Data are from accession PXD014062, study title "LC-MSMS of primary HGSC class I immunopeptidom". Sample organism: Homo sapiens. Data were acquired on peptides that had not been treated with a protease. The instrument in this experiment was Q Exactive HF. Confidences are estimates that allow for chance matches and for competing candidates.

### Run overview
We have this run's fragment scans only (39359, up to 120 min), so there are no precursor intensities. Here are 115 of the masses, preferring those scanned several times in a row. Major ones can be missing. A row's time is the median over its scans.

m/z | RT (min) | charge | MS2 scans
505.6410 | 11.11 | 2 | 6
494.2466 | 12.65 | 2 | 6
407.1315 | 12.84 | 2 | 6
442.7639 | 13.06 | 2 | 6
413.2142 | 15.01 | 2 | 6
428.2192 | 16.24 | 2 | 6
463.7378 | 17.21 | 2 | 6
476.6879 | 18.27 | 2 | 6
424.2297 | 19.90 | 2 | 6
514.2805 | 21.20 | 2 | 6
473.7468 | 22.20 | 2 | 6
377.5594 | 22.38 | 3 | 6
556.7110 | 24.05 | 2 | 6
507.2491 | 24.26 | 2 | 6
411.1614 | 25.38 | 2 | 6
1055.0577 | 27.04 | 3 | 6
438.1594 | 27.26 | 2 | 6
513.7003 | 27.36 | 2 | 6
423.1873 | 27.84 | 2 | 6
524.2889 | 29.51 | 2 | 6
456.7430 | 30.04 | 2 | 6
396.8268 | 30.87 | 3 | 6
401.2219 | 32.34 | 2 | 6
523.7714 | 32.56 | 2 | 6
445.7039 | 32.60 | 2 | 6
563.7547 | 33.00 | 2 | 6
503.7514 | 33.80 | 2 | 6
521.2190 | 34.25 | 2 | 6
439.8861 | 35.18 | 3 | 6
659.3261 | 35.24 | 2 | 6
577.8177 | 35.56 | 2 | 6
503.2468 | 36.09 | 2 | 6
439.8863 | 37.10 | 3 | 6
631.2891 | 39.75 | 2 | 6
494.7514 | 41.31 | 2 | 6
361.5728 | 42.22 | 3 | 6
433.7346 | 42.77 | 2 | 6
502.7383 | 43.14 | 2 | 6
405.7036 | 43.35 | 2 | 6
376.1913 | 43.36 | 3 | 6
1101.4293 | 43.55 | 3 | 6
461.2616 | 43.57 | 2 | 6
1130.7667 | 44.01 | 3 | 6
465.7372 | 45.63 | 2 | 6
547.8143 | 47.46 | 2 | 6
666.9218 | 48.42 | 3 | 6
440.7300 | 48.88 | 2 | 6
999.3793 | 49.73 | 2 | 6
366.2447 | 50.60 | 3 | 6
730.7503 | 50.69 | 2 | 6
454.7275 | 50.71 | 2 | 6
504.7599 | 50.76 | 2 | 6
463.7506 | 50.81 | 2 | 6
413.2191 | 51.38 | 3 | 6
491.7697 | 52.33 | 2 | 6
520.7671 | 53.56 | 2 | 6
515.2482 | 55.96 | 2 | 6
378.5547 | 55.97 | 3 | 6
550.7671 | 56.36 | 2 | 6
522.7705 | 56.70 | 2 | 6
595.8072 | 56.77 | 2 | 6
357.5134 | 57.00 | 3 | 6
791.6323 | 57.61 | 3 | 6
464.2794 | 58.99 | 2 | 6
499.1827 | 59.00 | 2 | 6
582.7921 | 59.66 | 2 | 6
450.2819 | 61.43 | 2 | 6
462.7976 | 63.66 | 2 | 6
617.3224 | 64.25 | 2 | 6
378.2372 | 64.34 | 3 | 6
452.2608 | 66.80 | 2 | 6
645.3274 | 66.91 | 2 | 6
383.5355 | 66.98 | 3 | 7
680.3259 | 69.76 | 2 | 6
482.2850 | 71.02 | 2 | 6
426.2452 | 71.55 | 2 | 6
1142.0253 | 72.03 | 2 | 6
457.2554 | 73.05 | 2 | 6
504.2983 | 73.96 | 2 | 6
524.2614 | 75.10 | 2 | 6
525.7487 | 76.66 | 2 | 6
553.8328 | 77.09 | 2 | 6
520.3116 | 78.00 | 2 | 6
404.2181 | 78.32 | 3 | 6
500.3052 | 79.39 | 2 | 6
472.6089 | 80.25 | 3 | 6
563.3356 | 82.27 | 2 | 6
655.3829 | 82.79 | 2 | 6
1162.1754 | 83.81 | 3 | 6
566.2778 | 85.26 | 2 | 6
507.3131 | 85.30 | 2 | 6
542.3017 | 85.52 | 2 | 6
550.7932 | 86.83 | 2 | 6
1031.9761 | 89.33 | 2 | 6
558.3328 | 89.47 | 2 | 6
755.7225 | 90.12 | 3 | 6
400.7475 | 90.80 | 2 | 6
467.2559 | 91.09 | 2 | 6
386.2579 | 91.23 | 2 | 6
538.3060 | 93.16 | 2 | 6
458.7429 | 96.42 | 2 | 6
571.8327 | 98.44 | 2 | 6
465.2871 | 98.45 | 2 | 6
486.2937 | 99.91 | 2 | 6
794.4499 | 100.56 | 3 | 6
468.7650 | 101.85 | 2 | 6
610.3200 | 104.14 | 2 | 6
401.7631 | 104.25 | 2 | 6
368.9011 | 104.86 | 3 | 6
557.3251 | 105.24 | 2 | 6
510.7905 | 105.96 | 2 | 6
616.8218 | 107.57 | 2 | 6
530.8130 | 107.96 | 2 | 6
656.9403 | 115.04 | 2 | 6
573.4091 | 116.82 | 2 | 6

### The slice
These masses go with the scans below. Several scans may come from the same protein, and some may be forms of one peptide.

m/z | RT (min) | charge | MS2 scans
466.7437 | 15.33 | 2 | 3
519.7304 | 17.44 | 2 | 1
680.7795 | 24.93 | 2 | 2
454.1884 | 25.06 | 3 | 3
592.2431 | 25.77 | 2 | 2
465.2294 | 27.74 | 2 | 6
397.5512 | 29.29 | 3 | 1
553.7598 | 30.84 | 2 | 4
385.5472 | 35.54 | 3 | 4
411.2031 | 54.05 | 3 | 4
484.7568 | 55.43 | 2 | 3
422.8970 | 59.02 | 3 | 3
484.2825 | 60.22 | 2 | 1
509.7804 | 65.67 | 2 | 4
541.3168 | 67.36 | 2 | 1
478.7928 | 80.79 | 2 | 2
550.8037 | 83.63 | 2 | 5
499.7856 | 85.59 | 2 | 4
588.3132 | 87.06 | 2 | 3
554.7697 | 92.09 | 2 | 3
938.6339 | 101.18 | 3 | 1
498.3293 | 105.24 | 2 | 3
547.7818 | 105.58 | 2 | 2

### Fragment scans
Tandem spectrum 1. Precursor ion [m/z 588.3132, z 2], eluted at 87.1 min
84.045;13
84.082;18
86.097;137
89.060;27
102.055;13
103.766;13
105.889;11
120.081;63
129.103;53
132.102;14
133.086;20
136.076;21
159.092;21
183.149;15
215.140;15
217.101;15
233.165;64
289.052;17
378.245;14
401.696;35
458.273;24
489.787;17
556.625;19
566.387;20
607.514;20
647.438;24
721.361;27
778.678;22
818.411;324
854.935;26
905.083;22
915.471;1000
Fragment assignments: nothing assigned
ID: no peptide assigned

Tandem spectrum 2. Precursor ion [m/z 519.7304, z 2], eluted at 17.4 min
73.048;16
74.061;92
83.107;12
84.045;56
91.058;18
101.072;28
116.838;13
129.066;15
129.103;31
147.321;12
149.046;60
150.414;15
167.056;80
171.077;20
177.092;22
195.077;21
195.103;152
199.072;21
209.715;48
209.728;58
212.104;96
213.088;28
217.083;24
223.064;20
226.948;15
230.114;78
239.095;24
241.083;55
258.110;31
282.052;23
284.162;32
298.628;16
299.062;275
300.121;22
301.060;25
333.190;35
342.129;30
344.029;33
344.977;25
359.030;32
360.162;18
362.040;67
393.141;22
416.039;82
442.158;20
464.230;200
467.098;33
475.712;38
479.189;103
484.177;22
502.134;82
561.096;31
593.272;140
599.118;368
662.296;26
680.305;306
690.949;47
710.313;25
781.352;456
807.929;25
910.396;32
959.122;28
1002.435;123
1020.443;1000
Fragment assignments: 74.061 T immonium, 84.045 E-H2O immonium, 101.072 a1, 230.114 a2, 241.083 b2-NH3, 258.110 b2, 333.190 y3, 342.129 b3-NH3, 464.230 y4, 593.272 y5, 662.296 y6-H2O, 680.305 y6, 781.352 y7, 910.396 y8
ID: QETSEMRSA
Estimated confidence: high, 99%
From: Myeloid leukemia factor 2 (MLF2, Q15773)

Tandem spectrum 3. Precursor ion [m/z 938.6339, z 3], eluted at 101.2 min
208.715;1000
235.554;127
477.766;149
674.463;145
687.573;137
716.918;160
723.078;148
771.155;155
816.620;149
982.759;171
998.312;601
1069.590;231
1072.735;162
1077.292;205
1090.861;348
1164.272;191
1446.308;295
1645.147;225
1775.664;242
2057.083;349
Fragment assignments: nothing assigned
ID: no confident match

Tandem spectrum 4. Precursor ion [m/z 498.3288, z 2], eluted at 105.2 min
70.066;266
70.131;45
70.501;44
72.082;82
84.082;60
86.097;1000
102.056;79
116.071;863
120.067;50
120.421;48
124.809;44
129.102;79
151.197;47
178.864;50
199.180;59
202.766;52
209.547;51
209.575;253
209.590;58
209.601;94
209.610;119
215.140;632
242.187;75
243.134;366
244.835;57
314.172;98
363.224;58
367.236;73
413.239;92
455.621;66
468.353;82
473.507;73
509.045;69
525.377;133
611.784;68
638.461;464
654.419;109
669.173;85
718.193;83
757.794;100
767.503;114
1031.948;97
Fragment assignments: 70.066 P immonium, 72.082 V immonium, 84.082 K-NH3 immonium, 86.097 L/I immonium, 102.056 E immonium, 116.071 y1, 215.140 a2, 242.187 int. LK, 243.134 b2, 314.172 b3, 413.239 b4, 468.353 int. LKLL, 654.419 b6, 767.503 b7
ID: LEAVLKLLP
Estimated confidence: high, 99%
From: Fucose mutarotase (FUOM, A2VDF0)

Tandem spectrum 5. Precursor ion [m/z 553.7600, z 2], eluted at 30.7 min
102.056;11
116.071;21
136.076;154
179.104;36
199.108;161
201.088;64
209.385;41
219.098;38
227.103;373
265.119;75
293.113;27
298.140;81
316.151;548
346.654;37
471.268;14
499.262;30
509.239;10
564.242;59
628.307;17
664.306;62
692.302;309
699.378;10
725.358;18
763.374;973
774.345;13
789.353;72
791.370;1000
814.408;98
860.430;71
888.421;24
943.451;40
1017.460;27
Fragment assignments: 102.056 E immonium, 136.076 Y immonium, 199.108 int. PE-CO, 201.088 y2-H2O, 219.098 y2, 227.103 int. PE, 265.119 a2, 293.113 b2, 298.140 y3-H2O, 316.151 y3, 346.654 b5²⁺, 499.262 int. DRQV, 509.239 b8²⁺, 564.242 b4, 664.306 a5, 692.302 b5, 699.378 y6, 763.374 a6, 774.345 b6-NH3, 791.370 b6, 814.408 y7, 860.430 a7, 888.421 b7, 943.451 y8, 1017.460 b8
ID: YEDRQVPEA
Estimated confidence: high, 99%
From: Septin-1 (SEPTIN1, Q8WYJ6)

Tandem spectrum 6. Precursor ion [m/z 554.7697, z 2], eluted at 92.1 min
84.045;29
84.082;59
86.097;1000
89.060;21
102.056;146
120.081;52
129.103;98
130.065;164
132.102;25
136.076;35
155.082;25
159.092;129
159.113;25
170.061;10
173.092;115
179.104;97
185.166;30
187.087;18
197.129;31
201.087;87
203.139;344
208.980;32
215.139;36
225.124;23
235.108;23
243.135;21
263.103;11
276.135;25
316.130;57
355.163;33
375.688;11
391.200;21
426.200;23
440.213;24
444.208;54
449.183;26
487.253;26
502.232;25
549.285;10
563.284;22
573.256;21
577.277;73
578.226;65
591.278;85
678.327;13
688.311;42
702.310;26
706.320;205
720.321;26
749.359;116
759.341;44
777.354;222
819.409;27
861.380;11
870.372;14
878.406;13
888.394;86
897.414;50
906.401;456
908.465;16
Fragment assignments: 84.045 E-H2O immonium, 84.082 K-NH3 immonium, 86.097 L/I immonium, 102.056 E immonium, 120.081 F immonium, 159.092 W immonium, 173.092 a2, 201.087 b2, 203.139 y2, 215.139 int. EL-CO, 225.124 int. EL-H2O, 235.108 int. DF-CO, 243.135 int. EL, 263.103 int. DF, 316.130 int. WE, 391.200 int. KDF, 426.200 b4-H2O, 444.208 b4, 449.183 int. DFW, 563.284 a5, 577.277 int. KDFW, 578.226 int. DFWE, 591.278 b5, 749.359 a6, 759.341 b6-H2O, 777.354 b6, 878.406 a7, 888.394 b7-H2O, 906.401 b7
ID: AEKDFWELA
Estimated confidence: high, 99%
From: DNA-dependent protein kinase catalytic subunit (PRKDC, P78527)

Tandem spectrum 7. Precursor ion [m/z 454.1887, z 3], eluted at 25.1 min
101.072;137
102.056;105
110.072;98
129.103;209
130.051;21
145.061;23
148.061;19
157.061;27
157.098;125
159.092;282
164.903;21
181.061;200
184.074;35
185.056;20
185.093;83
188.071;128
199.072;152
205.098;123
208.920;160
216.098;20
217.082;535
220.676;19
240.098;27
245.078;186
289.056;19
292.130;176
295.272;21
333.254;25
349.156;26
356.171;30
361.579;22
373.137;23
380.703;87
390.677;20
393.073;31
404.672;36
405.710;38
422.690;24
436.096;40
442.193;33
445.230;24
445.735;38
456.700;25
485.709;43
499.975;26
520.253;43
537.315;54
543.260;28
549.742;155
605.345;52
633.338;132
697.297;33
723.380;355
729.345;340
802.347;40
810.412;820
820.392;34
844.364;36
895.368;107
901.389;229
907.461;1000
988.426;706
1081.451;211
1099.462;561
Fragment assignments: 101.072 Q immonium, 102.056 E immonium, 110.072 H immonium, 145.061 int. SG, 159.092 W immonium, 205.098 y1, 216.098 int. QS, 217.082 a2, 245.078 b2, 292.130 y2, 356.171 y6-H2O²⁺, 373.137 b3, 422.690 y7²⁺, 442.193 y8-H2O²⁺, 485.709 y9-H2O²⁺, 549.742 y10-H2O²⁺, 729.345 y6, 844.364 y7, 901.389 y8, 988.426 y9, 1099.462 y10-NH3
ID: DEQSGDGSRHSW
Estimated confidence: high, 99%
From: Filaggrin (FLG, P20930), a common contaminant

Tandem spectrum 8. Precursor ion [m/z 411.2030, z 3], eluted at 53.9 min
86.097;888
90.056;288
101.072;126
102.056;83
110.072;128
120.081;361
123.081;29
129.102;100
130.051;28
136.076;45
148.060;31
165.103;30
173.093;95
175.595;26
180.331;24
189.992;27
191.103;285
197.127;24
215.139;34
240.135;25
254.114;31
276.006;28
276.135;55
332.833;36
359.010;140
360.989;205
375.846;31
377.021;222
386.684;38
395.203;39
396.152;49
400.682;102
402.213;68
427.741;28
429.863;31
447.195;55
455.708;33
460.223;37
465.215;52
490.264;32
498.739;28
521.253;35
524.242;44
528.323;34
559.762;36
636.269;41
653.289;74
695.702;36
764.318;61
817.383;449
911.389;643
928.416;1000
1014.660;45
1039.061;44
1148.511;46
Fragment assignments: 86.097 L/I immonium, 90.056 y1, 101.072 Q immonium, 102.056 E immonium, 110.072 H immonium, 120.081 F immonium, 173.093 y2-H2O, 191.103 y2, 197.127 int. IT-H2O, 215.139 int. IT, 240.135 b2-H2O, 254.114 b4-NH3²⁺, 276.135 int. FQ, 395.203 b3, 396.152 int. EHE, 400.682 b6²⁺, 455.708 b7-H2O²⁺, 490.264 int. FQIT, 521.253 b8²⁺, 524.242 b4, 636.269 b5-NH3, 653.289 b5, 911.389 b7-NH3, 928.416 b7
ID: KEHEEFQITA
Estimated confidence: high, 99%
From: Triple functional domain protein (TRIO, O75962)

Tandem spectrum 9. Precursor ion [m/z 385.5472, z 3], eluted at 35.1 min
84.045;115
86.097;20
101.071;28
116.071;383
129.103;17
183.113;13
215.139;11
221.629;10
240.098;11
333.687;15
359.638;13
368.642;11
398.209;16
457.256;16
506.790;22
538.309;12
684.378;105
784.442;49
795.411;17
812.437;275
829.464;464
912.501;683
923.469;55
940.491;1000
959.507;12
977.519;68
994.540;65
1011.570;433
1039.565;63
Fragment assignments: 84.045 E-H2O immonium, 86.097 L/I immonium, 101.071 Q immonium, 116.071 y1, 215.139 y2, 221.629 b3²⁺, 333.687 b5-H2O²⁺, 398.209 b6-NH3²⁺, 538.309 b4-NH3, 684.378 b5, 784.442 a6, 795.411 b6-NH3, 812.437 b6, 912.501 a7, 923.469 b7-NH3, 940.491 b7, 1011.570 a8, 1039.565 b8
ID: RERLEQQVP
Estimated confidence: high, 99%
From: Large ribosomal subunit protein uL3 (RPL3, P39023)

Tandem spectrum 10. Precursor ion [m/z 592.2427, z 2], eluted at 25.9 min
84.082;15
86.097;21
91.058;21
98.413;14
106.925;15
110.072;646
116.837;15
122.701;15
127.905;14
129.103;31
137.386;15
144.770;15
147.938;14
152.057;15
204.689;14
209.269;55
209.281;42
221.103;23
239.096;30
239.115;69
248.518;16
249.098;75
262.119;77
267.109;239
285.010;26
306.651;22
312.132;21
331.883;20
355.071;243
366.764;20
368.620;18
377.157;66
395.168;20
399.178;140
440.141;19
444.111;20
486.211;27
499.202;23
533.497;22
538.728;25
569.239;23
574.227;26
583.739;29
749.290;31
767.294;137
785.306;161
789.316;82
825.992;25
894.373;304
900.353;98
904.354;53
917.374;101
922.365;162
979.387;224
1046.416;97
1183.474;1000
Fragment assignments: 110.072 H immonium, 239.115 a2, 249.098 b2-H2O, 262.119 y2, 267.109 b2, 312.132 int. SSH, 377.157 b3-H2O, 395.168 b3, 399.178 y3, 486.211 y4, 767.294 b7-H2O, 785.306 b7, 789.316 y7, 894.373 a8, 900.353 y8-NH3, 904.354 b8-H2O, 917.374 y8, 922.365 b8, 979.387 b9, 1046.416 y9, 1183.474 p
ID: HEQSESSHGW
Estimated confidence: high, 99%
From: Filaggrin (FLG, P20930), a common contaminant

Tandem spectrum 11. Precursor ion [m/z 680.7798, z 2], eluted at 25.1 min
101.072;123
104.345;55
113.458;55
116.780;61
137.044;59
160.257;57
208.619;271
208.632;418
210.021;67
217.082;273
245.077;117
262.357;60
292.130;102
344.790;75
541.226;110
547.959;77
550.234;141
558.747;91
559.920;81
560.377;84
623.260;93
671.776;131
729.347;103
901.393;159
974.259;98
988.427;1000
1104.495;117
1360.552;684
Same neutral mass as scan 7, at another charge and at about the same time. The peaks in common include that scan's b2, y2, y6, y8 and y9.
Fragment assignments: 101.072 Q immonium, 217.082 a2, 245.077 b2, 292.130 y2, 550.234 y10-NH3²⁺, 558.747 y10²⁺, 671.776 p-H2O²⁺, 729.347 y6, 901.393 y8, 988.427 y9, 1360.552 p
ID: DEQSGDGSRHSW
Estimated confidence: high, 99%
From: Filaggrin (FLG, P20930), a common contaminant

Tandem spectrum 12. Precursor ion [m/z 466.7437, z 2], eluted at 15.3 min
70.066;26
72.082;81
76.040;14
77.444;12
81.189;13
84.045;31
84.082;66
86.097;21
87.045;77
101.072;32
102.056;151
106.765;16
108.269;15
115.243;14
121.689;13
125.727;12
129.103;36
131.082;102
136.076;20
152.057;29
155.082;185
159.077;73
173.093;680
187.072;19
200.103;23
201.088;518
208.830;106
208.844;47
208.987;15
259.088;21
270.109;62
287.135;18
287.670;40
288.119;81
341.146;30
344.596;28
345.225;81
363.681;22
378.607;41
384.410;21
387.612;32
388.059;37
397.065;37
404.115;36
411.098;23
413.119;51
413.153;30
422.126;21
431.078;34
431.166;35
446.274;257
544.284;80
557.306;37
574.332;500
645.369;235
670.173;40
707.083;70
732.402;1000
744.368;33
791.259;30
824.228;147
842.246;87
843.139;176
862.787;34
Fragment assignments: 72.082 V immonium, 84.045 E-H2O immonium, 101.072 Q immonium, 102.056 E immonium, 131.082 int. SA-CO, 159.077 int. SA, 173.093 a2, 200.103 int. AQ, 201.088 b2, 270.109 b3-H2O, 287.135 int. SAQ, 287.670 y5²⁺, 288.119 b3, 341.146 b4-H2O, 345.225 y3, 363.681 b7-H2O²⁺, 446.274 y4, 557.306 y5-NH3, 574.332 y5, 645.369 y6, 732.402 y7, 744.368 b7
ID: AESAQTRVA
Estimated confidence: high, 99%
From: A-kinase anchor protein 8 (AKAP8, O43823)

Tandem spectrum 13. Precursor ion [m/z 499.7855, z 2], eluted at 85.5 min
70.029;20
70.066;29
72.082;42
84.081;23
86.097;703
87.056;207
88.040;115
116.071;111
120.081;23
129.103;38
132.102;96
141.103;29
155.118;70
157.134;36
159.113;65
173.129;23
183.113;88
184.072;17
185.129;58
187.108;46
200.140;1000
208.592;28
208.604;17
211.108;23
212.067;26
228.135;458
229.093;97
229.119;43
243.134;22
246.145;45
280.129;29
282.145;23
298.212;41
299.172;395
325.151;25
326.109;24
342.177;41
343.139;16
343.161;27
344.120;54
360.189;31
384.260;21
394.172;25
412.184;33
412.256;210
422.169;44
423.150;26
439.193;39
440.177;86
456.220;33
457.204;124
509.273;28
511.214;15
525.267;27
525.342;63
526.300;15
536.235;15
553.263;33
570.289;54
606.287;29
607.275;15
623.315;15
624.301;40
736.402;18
Fragment assignments: 86.097 L/I immonium, 87.056 a1, 132.102 y1, 157.134 int. IA-CO, 185.129 int. IA, 200.140 a2, 211.108 b2-NH3, 228.135 b2, 229.093 int. NN, 229.119 y2-NH3, 246.145 y2, 282.145 b3-NH3, 298.212 int. IAI, 299.172 b3, 342.177 y3-H2O, 343.139 int. NNN, 343.161 y3-NH3, 360.189 y3, 384.260 a4, 412.256 b4, 456.220 y4-H2O, 457.204 y4-NH3, 525.342 b5, 570.289 y5-NH3, 736.402 b7-NH3
ID: NIAILNNNL
Estimated confidence: high, 99%
From: HLA class II histocompatibility antigen, DP alpha 1 chain (HLA-DPA1, P20036)

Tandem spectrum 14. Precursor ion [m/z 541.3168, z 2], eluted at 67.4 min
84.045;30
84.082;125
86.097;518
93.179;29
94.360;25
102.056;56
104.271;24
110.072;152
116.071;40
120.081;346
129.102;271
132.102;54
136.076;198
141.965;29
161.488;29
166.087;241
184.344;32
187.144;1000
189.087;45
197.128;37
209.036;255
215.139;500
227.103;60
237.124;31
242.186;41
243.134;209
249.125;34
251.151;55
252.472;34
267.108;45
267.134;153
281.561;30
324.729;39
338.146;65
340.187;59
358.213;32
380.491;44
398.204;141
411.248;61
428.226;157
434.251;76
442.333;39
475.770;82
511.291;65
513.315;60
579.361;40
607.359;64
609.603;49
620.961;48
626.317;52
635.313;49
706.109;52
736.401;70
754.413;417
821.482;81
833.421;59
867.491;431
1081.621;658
Fragment assignments: 84.045 E-H2O immonium, 84.082 K-NH3 immonium, 86.097 L/I immonium, 102.056 E immonium, 110.072 H immonium, 132.102 y1, 187.144 a2, 197.128 b2-H2O, 215.139 b2, 242.186 int. IK, 243.134 y2-H2O, 251.151 int. IH, 267.108 int. HE, 398.204 y3, 411.248 b7²⁺, 434.251 y7²⁺, 475.770 b8²⁺, 511.291 y4, 626.317 y5, 736.401 y6-H2O, 754.413 y6, 821.482 b7, 867.491 y7, 1081.621 p
ID: TIIKDIHEL
Estimated confidence: high, 99%
From: Bifunctional 3'-phosphoadenosine 5'-phosphosulfate synthase 2 (PAPSS2, O95340)

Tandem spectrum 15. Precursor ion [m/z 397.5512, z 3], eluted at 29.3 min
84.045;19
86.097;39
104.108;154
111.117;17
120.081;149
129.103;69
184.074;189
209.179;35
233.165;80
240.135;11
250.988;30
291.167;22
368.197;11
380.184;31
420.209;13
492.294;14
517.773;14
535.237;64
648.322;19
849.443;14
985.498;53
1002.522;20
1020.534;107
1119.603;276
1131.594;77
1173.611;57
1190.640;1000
Fragment assignments: 84.045 E-H2O immonium, 120.081 F immonium, 492.294 y4, 517.773 y8²⁺, 985.498 b7-NH3, 1002.522 b7, 1190.640 p
ID: REREQFRVA
Estimated confidence: fairly high, 90%
From: Rabenosyn-5 (RBSN, Q9H1K0)

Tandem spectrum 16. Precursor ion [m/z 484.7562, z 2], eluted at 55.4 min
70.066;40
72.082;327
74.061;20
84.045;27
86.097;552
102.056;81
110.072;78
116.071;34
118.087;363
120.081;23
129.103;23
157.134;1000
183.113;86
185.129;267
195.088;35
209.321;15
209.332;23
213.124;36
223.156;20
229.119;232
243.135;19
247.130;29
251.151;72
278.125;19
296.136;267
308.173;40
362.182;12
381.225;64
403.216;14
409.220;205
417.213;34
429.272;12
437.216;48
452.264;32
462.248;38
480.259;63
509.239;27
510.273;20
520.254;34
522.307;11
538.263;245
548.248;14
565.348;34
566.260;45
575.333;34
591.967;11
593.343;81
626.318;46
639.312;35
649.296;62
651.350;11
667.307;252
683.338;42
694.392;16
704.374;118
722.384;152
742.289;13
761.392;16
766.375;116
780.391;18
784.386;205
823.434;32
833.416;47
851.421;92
Fragment assignments: 72.082 V immonium, 74.061 T immonium, 84.045 E-H2O immonium, 86.097 L/I immonium, 102.056 E immonium, 110.072 H immonium, 118.087 y1, 157.134 a2, 185.129 b2, 195.088 int. GH, 223.156 int. HL-CO, 229.119 y2-H2O, 243.135 int. LE, 247.130 y2, 251.151 int. HL, 278.125 int. TGH-H2O, 296.136 int. TGH, 308.173 int. GHL, 409.220 int. LTGH, 417.213 b8-H2O²⁺, 437.216 int. GHLE, 452.264 a5, 462.248 b5-H2O, 480.259 b5, 509.239 int. HLEE, 565.348 a6, 575.333 b6-H2O, 593.343 b6, 626.318 y5, 683.338 y6, 694.392 a7, 704.374 b7-H2O, 722.384 b7, 766.375 y7-H2O, 784.386 y7, 823.434 a8, 833.416 b8-H2O, 851.421 b8
ID: ALTGHLEEV
Estimated confidence: high, 99%
From: Annexin A1 (ANXA1, P04083)

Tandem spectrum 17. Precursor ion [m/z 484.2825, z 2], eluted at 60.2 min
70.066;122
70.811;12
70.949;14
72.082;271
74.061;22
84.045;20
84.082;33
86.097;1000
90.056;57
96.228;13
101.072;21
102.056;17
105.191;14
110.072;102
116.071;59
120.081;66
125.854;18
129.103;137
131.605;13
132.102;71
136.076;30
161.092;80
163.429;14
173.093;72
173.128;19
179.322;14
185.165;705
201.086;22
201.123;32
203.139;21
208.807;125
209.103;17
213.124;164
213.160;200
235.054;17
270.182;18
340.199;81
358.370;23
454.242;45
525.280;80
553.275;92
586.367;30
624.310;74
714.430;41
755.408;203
Fragment assignments: 72.082 V immonium, 74.061 T immonium, 86.097 L/I immonium, 110.072 H immonium, 132.102 y1, 173.128 int. VT-CO, 185.165 a2, 201.123 int. VT, 203.139 y2, 209.103 int. HA, 213.160 b2, 340.199 y3, 454.242 y4, 755.408 y7
ID: LVTSINHAL
Estimated confidence: high, 98%
From: Plakophilin-3 (PKP3, Q9Y446)

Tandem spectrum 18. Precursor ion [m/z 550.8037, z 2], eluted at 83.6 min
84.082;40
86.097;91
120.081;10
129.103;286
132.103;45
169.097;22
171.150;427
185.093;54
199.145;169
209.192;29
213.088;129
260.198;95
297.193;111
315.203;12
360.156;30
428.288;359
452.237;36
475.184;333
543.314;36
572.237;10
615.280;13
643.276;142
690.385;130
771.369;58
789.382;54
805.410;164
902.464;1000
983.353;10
Fragment assignments: 84.082 K-NH3 immonium, 86.097 L/I immonium, 120.081 F immonium, 132.103 y1, 169.097 int. PA, 171.150 a2, 185.093 int. PD-CO, 199.145 b2, 213.088 int. PD, 260.198 y2, 297.193 int. PAK, 360.156 int. PDF, 428.288 y4, 475.184 int. PDFD, 543.314 y5, 572.237 int. PDFDP, 643.276 int. PDFDPA, 690.385 y6, 805.410 y7, 902.464 y8
ID: VVPDFDPAKL
Estimated confidence: high, 99%
From: REST corepressor 1 (RCOR1, Q9UKL0)

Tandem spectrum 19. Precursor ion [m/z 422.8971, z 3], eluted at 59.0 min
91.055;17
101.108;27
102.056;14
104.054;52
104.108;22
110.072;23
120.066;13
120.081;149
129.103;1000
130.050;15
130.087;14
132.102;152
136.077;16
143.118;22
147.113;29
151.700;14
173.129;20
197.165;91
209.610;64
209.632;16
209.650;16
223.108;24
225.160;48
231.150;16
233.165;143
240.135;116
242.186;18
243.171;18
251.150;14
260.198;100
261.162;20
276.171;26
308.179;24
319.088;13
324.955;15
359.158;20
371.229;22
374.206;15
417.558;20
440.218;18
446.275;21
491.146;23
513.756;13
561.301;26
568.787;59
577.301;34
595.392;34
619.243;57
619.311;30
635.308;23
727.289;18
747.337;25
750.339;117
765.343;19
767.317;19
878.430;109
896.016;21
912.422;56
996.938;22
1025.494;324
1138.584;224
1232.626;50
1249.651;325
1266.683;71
Fragment assignments: 101.108 a1, 102.056 E immonium, 104.054 M immonium, 120.081 F immonium, 132.102 y1, 225.160 b2-NH3, 242.186 b2, 243.171 y2-NH3, 260.198 y2, 308.179 b5-NH3²⁺, 359.158 int. KDD, 371.229 y3-H2O, 374.206 b6²⁺, 491.146 int. DDME, 635.308 y5, 750.339 y6, 1025.494 y8, 1138.584 y9, 1266.683 p
ID: KLFKDDMEKL
Estimated confidence: high, 99%
From: A-kinase anchor protein 9 (AKAP9, Q99996)

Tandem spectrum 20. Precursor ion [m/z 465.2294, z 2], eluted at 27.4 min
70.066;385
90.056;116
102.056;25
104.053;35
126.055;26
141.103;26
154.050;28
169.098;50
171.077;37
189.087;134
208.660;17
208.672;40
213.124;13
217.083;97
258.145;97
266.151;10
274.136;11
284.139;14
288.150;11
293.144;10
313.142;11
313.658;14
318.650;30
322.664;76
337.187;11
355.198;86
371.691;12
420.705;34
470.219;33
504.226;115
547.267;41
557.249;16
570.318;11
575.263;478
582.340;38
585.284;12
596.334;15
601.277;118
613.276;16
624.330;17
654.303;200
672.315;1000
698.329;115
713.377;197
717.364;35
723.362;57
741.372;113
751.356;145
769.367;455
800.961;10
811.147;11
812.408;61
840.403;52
Fragment assignments: 70.066 P immonium, 90.056 y1, 102.056 E immonium, 104.053 M immonium, 141.103 int. AP-CO, 169.098 int. AP, 189.087 a2, 217.083 b2, 258.145 y3, 266.151 int. APP, 288.150 int. MR, 337.187 y4-H2O, 355.198 y4, 420.705 b8²⁺, 504.226 b4, 547.267 a5, 557.249 b5-H2O, 575.263 b5, 582.340 y6, 654.303 b6-H2O, 672.315 b6, 713.377 y7, 741.372 a7, 751.356 b7-H2O, 769.367 b7, 812.408 a8, 840.403 b8
ID: SEMRAPPAA
Estimated confidence: high, 99%
From: Nucleolar transcription factor 1 (UBTF, P17480)

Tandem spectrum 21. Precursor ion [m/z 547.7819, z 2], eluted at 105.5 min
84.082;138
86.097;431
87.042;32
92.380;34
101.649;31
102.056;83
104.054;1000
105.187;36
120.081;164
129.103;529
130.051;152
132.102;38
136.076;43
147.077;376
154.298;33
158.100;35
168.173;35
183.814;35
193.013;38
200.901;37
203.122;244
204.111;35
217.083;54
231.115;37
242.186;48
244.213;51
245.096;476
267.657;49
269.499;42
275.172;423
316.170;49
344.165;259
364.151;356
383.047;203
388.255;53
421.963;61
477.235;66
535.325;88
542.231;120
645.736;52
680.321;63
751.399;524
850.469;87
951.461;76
Fragment assignments: 84.082 K-NH3 immonium, 86.097 L/I immonium, 102.056 E immonium, 104.054 M immonium, 120.081 F immonium, 130.051 y1-NH3, 147.077 y1, 203.122 int. MV-CO, 217.083 int. SE, 231.115 int. MV, 242.186 int. LK, 245.096 b2, 275.172 y2, 316.170 a3, 344.165 b3, 364.151 int. SEF, 388.255 y3, 477.235 int. SEFL, 535.325 y4, 542.231 b5-H2O, 751.399 y6, 850.469 y7
ID: (+42.01)-AMVSEFLKQ
Estimated confidence: high, 99%
From: Annexin A1 (ANXA1, P04083)

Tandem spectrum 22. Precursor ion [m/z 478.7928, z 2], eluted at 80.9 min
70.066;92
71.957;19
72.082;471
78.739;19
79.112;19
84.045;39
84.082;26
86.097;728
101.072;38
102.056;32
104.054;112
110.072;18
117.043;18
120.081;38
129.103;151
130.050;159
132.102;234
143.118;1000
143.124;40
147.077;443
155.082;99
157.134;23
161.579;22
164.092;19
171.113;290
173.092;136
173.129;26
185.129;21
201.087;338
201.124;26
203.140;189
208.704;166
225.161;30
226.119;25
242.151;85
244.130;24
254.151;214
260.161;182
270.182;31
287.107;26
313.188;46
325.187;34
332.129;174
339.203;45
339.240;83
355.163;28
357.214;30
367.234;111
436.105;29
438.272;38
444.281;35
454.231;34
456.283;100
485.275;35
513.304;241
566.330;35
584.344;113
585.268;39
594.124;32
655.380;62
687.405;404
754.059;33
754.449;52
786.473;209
Fragment assignments: 72.082 V immonium, 84.045 Q-NH3 immonium, 86.097 L/I immonium, 101.072 Q immonium, 132.102 y1, 143.118 a2, 171.113 b2, 185.129 y2-H2O, 203.140 y2, 226.119 int. VSG-H2O, 242.151 int. LQ, 244.130 int. VSG, 270.182 b3, 313.188 y3-H2O, 339.203 b4-H2O, 357.214 b4, 444.281 y4, 513.304 b6, 687.405 y7, 754.449 b8, 786.473 y8
ID: AVVSGVLQAL
Estimated confidence: fairly high, 85%
From: 5-taurinomethyluridine-[tRNA] synthase subunit GTPB3, mitochondrial (GTPBP3, Q969Y2)

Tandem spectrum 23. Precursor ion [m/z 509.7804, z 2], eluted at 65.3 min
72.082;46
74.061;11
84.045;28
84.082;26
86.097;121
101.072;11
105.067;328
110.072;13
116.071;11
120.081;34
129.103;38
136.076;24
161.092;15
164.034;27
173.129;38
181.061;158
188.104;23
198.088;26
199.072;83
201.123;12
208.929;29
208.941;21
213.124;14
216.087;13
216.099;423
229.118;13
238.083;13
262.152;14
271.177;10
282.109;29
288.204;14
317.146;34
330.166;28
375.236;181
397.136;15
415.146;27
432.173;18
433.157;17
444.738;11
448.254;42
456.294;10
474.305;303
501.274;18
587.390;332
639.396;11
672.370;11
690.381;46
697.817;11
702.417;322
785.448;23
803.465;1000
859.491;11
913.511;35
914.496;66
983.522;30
Fragment assignments: 72.082 V immonium, 74.061 T immonium, 84.045 Q-NH3 immonium, 86.097 L/I immonium, 101.072 Q immonium, 188.104 a2, 198.088 b2-H2O, 199.072 b2-NH3, 201.123 int. DL-CO, 216.099 b2, 229.118 int. DL, 271.177 y2-NH3, 288.204 y2, 317.146 b3, 330.166 int. TDL, 375.236 y3, 415.146 b4-NH3, 432.173 b4, 456.294 y4-H2O, 474.305 y4, 501.274 p-NH3²⁺, 587.390 y5, 702.417 y6, 785.448 y7-H2O, 803.465 y7, 913.511 y8-H2O, 914.496 y8-NH3
ID: SQTDLVSRL
Estimated confidence: high, 99%
From: Tumor protein p53-inducible protein 11 (TP53I11, O14683)

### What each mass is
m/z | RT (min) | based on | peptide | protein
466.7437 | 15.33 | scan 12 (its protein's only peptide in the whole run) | AESAQTRVA | AKAP8 (rests on one peptide)
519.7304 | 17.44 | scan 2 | QETSEMRSA | MLF2
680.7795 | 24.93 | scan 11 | DEQSGDGSRHSW | FLG, a contaminant
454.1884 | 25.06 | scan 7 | DEQSGDGSRHSW | FLG, a contaminant
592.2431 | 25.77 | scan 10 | HEQSESSHGW | FLG, a contaminant
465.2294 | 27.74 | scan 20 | SEMRAPPAA | UBTF
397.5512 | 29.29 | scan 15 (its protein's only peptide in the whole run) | REREQFRVA | RBSN (rests on one peptide)
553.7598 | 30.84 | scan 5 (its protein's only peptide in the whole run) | YEDRQVPEA | SEPTIN1 (rests on one peptide)
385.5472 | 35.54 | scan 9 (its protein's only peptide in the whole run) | RERLEQQVP | RPL3 (rests on one peptide)
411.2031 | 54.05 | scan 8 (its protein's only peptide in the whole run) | KEHEEFQITA | TRIO (rests on one peptide)
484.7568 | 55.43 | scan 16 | ALTGHLEEV | ANXA1
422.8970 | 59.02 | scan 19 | KLFKDDMEKL | AKAP9
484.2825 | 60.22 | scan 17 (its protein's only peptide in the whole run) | LVTSINHAL | PKP3 (rests on one peptide)
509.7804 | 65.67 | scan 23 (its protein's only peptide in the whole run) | SQTDLVSRL | TP53I11 (rests on one peptide)
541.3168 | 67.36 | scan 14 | TIIKDIHEL | PAPSS2
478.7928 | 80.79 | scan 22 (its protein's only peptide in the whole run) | AVVSGVLQAL | GTPBP3 (rests on one peptide)
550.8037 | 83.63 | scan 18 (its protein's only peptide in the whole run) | VVPDFDPAKL | RCOR1 (rests on one peptide)
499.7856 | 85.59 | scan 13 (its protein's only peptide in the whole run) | NIAILNNNL | HLA-DPA1 (rests on one peptide)
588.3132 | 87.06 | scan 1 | unknown | -
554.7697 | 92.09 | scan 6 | AEKDFWELA | PRKDC
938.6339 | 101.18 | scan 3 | unknown | -
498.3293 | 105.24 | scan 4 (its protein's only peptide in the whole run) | LEAVLKLLP | FUOM (rests on one peptide)
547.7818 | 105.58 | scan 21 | (+42.01)-AMVSEFLKQ | ANXA1

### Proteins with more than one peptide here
- Scans 7, 10 and 11: 2 peptides of Filaggrin (FLG, P20930), a common contaminant. These scans cover residues 2745-2754 and 3492-3503 of its 4061 residues.
- Scans 16 and 21: 2 peptides of Annexin A1 (ANXA1, P04083). These scans cover residues 2-10 and 99-107 of its 346 residues.